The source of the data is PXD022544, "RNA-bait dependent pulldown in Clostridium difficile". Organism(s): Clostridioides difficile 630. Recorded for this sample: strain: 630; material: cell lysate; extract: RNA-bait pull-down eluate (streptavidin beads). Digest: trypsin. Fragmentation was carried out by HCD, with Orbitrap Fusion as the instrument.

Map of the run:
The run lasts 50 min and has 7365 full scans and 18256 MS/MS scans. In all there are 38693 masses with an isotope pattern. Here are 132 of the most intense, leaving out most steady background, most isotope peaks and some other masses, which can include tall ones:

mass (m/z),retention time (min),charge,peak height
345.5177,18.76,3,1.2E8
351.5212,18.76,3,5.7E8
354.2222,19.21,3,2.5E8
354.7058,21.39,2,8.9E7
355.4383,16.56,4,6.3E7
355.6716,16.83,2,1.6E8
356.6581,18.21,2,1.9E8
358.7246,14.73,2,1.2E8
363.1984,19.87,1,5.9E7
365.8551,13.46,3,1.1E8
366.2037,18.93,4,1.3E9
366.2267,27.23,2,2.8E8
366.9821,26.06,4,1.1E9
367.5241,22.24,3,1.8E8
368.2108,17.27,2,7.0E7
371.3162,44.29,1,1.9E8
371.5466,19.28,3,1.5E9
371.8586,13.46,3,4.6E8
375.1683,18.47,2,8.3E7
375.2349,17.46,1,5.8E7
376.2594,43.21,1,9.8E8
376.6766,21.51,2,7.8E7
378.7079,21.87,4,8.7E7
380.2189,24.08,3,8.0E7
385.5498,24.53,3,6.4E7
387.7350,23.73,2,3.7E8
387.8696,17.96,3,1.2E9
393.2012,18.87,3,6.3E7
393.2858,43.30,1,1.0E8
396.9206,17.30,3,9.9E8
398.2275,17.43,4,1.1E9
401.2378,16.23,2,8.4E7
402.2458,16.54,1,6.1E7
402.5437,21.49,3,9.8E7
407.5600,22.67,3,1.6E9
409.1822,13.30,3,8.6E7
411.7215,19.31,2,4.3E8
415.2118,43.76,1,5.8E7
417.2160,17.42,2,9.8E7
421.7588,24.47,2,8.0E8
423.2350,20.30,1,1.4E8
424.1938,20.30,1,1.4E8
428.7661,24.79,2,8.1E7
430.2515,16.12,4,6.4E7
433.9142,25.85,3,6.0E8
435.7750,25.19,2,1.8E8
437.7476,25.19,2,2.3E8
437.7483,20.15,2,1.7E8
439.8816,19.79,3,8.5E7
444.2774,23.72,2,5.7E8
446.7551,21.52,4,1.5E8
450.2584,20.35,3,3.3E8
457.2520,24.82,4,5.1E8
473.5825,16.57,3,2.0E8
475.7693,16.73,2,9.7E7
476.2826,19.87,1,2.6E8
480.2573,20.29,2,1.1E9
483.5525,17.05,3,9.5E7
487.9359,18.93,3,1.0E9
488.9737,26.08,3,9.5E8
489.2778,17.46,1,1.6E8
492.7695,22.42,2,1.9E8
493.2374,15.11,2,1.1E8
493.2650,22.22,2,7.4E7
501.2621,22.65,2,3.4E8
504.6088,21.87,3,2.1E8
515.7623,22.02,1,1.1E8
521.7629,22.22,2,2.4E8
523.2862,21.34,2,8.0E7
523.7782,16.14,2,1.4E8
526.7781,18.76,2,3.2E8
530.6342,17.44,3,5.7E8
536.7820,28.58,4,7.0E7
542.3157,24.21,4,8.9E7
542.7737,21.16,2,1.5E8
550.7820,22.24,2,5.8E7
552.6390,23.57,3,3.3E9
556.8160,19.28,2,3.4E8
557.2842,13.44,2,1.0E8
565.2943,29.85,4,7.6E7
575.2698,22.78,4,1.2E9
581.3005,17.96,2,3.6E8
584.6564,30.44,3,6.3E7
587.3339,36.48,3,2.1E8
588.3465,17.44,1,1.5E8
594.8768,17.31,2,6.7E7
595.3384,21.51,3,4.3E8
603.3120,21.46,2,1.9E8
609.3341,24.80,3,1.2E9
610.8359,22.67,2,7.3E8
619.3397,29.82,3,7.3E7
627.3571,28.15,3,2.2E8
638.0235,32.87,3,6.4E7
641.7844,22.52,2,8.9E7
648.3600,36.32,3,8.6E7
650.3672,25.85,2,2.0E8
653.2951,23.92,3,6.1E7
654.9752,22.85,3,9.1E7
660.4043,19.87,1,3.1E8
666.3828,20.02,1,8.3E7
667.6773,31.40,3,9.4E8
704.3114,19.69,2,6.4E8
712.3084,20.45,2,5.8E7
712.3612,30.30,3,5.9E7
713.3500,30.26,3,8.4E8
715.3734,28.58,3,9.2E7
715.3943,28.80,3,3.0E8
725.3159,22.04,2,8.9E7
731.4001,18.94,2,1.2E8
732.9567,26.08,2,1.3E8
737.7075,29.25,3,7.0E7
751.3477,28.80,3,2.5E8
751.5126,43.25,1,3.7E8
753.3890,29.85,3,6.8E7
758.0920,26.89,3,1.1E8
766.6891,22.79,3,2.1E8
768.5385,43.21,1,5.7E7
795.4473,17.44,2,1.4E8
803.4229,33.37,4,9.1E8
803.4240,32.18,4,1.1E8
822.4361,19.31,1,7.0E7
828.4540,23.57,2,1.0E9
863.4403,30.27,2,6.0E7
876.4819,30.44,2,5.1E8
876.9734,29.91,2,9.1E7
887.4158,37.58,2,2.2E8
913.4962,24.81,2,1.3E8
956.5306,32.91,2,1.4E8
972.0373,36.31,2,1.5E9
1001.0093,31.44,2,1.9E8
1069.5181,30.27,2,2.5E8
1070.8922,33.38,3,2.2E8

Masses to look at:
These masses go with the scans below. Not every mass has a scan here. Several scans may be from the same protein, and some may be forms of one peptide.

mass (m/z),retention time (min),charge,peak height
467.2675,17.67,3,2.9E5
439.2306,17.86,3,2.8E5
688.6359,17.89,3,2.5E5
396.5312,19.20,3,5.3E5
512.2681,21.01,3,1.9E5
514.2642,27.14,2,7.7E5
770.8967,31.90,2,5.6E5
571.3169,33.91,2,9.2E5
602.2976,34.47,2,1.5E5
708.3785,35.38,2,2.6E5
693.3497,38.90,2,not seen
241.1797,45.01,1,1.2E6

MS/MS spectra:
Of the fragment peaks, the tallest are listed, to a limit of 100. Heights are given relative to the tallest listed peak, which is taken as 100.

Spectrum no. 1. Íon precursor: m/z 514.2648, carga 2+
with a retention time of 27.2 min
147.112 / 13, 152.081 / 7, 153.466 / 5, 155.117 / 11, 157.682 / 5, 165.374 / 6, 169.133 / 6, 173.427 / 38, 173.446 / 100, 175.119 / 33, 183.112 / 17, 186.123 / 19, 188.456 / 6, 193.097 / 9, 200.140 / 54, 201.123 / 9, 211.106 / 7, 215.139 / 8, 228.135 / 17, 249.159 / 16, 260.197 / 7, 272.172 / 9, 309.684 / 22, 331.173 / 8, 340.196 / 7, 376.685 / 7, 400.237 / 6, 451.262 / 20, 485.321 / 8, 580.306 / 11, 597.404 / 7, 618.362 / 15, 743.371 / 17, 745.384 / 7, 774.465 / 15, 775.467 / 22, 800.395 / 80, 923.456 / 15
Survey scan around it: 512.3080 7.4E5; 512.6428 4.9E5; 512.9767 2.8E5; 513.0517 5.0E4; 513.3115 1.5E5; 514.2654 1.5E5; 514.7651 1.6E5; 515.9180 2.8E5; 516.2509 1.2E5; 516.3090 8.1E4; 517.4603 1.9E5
Proposed peptides:
1) NLGYEYLR: 99%
Source protein: DNA primase (dnaG, Q18BX2)
Explained peaks: 175.119 (y1), 451.262 (y3), 580.306 (y4), 743.371 (y5), 800.395 (y6), 228.135 (b2), 211.106 (b2-NH3), 200.140 (a2)

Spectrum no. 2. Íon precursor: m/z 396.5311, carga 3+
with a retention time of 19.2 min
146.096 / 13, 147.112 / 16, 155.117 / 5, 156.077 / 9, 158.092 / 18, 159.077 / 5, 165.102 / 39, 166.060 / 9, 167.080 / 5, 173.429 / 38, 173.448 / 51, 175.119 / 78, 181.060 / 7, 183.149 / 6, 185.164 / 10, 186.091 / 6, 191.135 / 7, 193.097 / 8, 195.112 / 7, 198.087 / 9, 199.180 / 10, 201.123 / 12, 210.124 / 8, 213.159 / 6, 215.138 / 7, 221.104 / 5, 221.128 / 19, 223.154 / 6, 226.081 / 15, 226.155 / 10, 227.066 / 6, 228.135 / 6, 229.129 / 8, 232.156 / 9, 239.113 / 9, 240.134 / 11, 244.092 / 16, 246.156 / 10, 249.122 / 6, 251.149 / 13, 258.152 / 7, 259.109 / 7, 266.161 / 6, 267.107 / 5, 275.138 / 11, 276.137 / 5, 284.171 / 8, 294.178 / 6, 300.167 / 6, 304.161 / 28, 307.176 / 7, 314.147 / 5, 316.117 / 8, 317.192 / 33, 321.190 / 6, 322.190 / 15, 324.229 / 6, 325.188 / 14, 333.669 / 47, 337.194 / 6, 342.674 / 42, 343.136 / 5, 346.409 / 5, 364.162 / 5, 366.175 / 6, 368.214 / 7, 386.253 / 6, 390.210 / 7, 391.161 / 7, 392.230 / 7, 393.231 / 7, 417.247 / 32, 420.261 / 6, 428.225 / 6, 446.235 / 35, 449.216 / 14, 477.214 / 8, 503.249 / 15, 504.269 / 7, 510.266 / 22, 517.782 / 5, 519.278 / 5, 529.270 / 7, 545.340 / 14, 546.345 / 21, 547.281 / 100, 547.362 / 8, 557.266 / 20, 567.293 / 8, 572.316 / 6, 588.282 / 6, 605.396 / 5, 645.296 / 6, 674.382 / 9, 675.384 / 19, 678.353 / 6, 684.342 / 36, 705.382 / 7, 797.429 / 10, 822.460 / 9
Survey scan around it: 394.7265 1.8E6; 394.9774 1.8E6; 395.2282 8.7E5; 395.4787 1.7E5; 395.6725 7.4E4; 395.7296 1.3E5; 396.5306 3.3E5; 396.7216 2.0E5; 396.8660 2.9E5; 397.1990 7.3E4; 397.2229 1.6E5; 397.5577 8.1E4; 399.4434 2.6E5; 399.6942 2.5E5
Proposed peptides:
1) FQDIHTEAAR: 99%
Source protein: DNA primase (dnaG, Q18BX2)
Explained peaks: 175.119 (y1), 246.156 (y2), 317.192 (y3), 446.235 (y4), 547.281 (y5), 684.342 (y6), 342.674 (y6 2+), 797.429 (y7), 276.137 (b2), 391.161 (b3), 158.092 (y1-NH3), 229.129 (y2-NH3), 300.167 (y3-NH3), 428.225 (y4-H2O), 529.270 (y5-H2O), 333.669 (y6-H2O 2+), 390.210 (y7-H2O 2+), 259.109 (b2-NH3), 366.175 (internal DIH)

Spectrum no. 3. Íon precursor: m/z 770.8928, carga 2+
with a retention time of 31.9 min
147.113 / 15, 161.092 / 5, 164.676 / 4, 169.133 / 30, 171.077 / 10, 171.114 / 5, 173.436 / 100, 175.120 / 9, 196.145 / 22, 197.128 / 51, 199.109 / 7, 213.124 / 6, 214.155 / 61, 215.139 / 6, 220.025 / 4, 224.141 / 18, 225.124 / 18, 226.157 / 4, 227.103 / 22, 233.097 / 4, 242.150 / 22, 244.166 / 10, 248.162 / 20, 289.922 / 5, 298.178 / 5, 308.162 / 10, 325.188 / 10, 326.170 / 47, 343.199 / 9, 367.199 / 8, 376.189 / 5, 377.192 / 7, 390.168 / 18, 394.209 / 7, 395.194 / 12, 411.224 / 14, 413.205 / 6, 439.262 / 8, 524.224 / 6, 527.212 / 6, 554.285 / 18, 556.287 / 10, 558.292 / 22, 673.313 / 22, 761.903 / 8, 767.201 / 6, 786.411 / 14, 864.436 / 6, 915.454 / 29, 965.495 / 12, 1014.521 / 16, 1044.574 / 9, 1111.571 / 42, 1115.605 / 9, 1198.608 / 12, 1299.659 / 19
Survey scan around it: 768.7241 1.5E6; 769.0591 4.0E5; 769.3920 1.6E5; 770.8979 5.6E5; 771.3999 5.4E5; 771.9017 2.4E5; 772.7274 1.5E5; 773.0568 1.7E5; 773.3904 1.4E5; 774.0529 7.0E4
Proposed peptides:
1) QLTSPVEIDFYTK: 90%
Source protein: DNA primase (dnaG, Q18BX2)
Explained peaks: 147.113 (y1), 248.162 (y2), 411.224 (y3), 558.292 (y4), 673.313 (y5), 786.411 (y6), 915.454 (y7), 1014.521 (y8), 1111.571 (y9), 556.287 (y9 2+), 1198.608 (y10), 1299.659 (y11), 242.150 (b2), 343.199 (b3), 224.141 (b2-H2O), 225.124 (b2-NH3), 325.188 (b3-H2O), 326.170 (b3-NH3), 413.205 (b4-NH3), 965.495 (b9-H2O), 214.155 (a2), 761.903 (parent-H2O 2+), 169.133 (internal PV-CO), 197.128 (internal PV), 215.139 (internal LT), 376.189 (internal IDF), 527.212 (internal DFYT), 554.285 (internal PVEID)

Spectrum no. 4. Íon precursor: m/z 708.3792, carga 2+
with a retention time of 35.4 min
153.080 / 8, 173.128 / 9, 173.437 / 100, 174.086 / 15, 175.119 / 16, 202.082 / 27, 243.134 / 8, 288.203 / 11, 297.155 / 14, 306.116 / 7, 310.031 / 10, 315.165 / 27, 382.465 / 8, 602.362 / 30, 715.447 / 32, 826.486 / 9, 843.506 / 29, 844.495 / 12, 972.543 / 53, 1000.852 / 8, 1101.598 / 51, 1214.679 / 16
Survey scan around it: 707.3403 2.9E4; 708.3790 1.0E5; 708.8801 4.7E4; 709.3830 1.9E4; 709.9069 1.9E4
Proposed peptides:
1) NSLEEQINSLLR: 99%
Source protein: DNA primase (dnaG, Q18BX2)
Explained peaks: 175.119 (y1), 288.203 (y2), 602.362 (y5), 715.447 (y6), 843.506 (y7), 972.543 (y8), 1101.598 (y9), 1214.679 (y10), 202.082 (b2), 315.165 (b3), 826.486 (y7-NH3), 297.155 (b3-H2O), 174.086 (a2), 243.134 (internal LE)

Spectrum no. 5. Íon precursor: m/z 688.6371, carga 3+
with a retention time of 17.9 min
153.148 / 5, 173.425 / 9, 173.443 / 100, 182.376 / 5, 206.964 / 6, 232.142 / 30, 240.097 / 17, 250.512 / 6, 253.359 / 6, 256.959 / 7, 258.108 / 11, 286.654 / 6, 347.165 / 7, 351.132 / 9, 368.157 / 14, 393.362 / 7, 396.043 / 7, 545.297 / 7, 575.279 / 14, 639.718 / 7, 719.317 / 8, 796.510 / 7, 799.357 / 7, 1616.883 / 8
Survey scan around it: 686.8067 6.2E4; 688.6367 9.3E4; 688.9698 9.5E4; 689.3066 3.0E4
Proposed peptides:
1) EQQELENNNDM(+15.99)KEVDGR: 90%
Source protein: DNA primase (dnaG, Q18BX2)
Explained peaks: 232.142 (y2), 347.165 (y3), 575.279 (y5), 258.108 (b2), 240.097 (b2-H2O), 368.157 (b3-H2O)

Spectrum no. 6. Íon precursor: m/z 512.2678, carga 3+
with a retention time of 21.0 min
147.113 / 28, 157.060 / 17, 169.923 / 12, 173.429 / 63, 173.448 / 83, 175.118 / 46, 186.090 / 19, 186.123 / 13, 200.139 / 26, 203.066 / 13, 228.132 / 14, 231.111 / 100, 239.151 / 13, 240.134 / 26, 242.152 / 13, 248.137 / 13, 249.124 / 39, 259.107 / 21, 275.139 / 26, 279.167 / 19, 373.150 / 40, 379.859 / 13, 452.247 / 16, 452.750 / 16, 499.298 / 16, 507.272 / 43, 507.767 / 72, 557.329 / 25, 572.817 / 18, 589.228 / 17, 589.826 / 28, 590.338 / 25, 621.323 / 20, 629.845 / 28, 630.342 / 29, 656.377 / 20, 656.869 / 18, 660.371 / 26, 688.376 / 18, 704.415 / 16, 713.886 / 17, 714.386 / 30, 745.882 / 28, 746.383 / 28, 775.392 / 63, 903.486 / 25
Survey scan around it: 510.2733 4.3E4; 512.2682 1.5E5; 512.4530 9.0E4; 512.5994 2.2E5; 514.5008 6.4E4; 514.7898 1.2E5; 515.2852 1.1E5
Proposed peptides:
1) EFNIQKDEERVK: 95%
Source protein: DNA primase (dnaG, Q18BX2)
Explained peaks: 147.113 (y1), 660.371 (y5), 775.392 (y6), 903.486 (y7), 452.247 (y7 2+), 572.817 (y9 2+), 629.845 (y10 2+), 507.272 (y8-H2O 2+), 507.767 (y8-NH3 2+), 621.323 (y10-NH3 2+), 259.107 (b2-H2O), 373.150 (b3-H2O), 249.124 (a2), 452.750 (y7 2+ isotope), 630.342 (y10 2+ isotope)

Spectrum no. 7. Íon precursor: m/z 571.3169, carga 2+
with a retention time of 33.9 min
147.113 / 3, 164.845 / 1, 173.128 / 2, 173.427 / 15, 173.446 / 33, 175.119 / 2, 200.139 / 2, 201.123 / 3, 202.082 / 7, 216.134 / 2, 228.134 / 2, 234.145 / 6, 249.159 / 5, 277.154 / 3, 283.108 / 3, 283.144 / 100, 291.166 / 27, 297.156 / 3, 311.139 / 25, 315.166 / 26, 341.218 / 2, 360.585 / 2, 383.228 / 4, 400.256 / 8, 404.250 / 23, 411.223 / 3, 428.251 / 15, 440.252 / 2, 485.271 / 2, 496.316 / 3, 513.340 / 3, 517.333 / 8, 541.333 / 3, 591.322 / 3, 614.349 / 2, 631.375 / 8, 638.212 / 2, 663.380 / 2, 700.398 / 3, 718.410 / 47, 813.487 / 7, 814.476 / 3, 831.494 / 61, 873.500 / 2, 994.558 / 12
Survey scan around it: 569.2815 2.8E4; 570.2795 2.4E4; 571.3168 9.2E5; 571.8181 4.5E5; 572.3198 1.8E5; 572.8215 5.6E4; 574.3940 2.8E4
Proposed peptides:
1) FYLSNLLGSK: 99%
Source protein: DNA primase (dnaG, Q18BX2)
Explained peaks: 147.113 (y1), 234.145 (y2), 291.166 (y3), 404.250 (y4), 517.333 (y5), 631.375 (y6), 718.410 (y7), 831.494 (y8), 994.558 (y9), 311.139 (b2), 216.134 (y2-H2O), 614.349 (y6-NH3), 700.398 (y7-H2O), 813.487 (y8-H2O), 283.144 (a2), 173.128 (internal LS-CO), 200.139 (internal NL-CO), 201.123 (internal LS), 202.082 (internal SN), 228.134 (internal NL), 249.159 (internal YL-CO), 277.154 (internal YL), 297.156 (internal LSN-H2O), 315.166 (internal LSN), 341.218 (internal NLL), 428.251 (internal LSNL)

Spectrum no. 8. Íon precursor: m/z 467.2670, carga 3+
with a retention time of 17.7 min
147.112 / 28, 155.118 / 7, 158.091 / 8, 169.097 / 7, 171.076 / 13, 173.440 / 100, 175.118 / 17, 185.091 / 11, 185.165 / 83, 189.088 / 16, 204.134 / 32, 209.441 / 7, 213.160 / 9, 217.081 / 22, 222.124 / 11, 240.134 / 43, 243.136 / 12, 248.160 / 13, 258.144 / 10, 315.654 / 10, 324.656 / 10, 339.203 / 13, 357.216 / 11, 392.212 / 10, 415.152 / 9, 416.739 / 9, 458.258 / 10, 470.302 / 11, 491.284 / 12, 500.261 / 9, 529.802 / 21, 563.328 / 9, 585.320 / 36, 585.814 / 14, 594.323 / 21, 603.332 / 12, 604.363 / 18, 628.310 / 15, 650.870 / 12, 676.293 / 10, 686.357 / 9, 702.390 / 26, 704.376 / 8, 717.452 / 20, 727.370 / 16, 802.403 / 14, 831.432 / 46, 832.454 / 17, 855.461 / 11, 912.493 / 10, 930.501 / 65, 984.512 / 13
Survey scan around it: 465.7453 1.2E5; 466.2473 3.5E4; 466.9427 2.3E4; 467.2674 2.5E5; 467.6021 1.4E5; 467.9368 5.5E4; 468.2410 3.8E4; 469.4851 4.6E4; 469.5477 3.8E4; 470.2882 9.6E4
Proposed peptides:
1) VIEKVEVRQDGK: 99%
Source protein: DNA primase (dnaG, Q18BX2)
Explained peaks: 147.112 (y1), 204.134 (y2), 702.390 (y6), 831.432 (y7), 930.501 (y8), 529.802 (y9 2+), 594.323 (y10 2+), 650.870 (y11 2+), 213.160 (b2), 470.302 (b4), 912.493 (y8-H2O), 585.814 (y10-NH3 2+), 185.165 (a2), 240.134 (internal EK-H2O), 243.136 (internal IE), 258.144 (internal EK), 339.203 (internal EKV-H2O), 357.216 (internal EKV)

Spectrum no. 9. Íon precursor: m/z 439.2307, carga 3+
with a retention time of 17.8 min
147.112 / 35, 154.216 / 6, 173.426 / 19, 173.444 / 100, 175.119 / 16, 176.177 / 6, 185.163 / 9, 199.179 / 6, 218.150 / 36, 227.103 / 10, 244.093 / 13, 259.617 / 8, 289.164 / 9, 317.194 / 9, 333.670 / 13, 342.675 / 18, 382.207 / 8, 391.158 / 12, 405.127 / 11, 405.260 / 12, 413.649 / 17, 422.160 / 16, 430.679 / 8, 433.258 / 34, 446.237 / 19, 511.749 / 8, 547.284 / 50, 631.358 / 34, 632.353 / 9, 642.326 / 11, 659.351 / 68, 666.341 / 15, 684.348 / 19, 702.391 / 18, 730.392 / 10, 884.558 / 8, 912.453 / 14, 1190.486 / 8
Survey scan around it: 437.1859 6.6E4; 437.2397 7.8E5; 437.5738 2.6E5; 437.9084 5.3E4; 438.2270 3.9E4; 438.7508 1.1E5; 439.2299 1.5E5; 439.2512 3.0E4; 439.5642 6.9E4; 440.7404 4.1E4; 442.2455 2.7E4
Compared with scan 2, the neutral mass is about 128.10 Da heavier. The peaks in common include that scan's y1, y3, y4, y5, y6 and y6 2+.
Proposed peptides:
1) KFQDIHTEAAR: 98%
Source protein: DNA primase (dnaG, Q18BX2)
Explained peaks: 175.119 (y1), 317.194 (y3), 446.237 (y4), 547.284 (y5), 684.348 (y6), 342.675 (y6 2+), 912.453 (y8), 333.670 (y6-H2O 2+)

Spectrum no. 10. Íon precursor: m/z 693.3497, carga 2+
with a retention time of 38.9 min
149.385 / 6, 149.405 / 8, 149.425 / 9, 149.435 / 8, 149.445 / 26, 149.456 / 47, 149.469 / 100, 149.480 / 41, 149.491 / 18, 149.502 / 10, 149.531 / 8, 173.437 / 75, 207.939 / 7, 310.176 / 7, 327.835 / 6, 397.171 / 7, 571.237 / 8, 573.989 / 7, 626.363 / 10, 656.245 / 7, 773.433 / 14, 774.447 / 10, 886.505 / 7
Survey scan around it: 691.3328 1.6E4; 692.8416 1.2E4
Proposed peptides: unknown

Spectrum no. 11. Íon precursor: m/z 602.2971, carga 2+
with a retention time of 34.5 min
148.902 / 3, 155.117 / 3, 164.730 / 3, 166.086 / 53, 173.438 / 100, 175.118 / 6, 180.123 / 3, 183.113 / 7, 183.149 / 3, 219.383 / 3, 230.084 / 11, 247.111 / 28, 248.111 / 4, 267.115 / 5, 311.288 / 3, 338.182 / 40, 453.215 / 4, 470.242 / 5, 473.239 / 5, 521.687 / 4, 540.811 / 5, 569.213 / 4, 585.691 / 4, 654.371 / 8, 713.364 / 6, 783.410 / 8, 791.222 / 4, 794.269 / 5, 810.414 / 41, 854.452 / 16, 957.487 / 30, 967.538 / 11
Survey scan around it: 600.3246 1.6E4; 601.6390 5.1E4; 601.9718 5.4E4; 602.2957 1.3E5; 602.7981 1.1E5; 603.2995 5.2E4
Proposed peptides:
1) VM(+15.99)FPIFDYR: 99%
Source protein: DNA primase (dnaG, Q18BX2)
Explained peaks: 175.118 (y1), 338.182 (y2), 453.215 (y3), 713.364 (y5), 810.414 (y6), 957.487 (y7), 247.111 (b2), 470.242 (y7-H2O 2+), 183.113 (b2-CH4SO), 473.239 (internal PIFD)

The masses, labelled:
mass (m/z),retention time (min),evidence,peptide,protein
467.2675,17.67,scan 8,VIEKVEVRQDGK,dnaG
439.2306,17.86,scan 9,KFQDIHTEAAR,dnaG
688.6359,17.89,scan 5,EQQELENNNDM(+15.99)KEVDGR,dnaG
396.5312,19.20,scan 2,FQDIHTEAAR,dnaG
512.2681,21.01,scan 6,EFNIQKDEERVK,dnaG
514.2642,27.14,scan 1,NLGYEYLR,dnaG
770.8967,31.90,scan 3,QLTSPVEIDFYTK,dnaG
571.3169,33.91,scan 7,FYLSNLLGSK,dnaG
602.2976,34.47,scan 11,VM(+15.99)FPIFDYR,dnaG
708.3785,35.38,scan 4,NSLEEQINSLLR,dnaG
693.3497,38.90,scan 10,unlabelled,-
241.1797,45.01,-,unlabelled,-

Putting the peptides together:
- Scans 1, 2, 3, 4, 5, 6, 7, 8, 9 and 11: 10 peptides of DNA primase (dnaG, Q18BX2). These scans cover residues 112-140, 201-209, 372-383, 394-406, 444-455 and 550-578 of its 596 residues.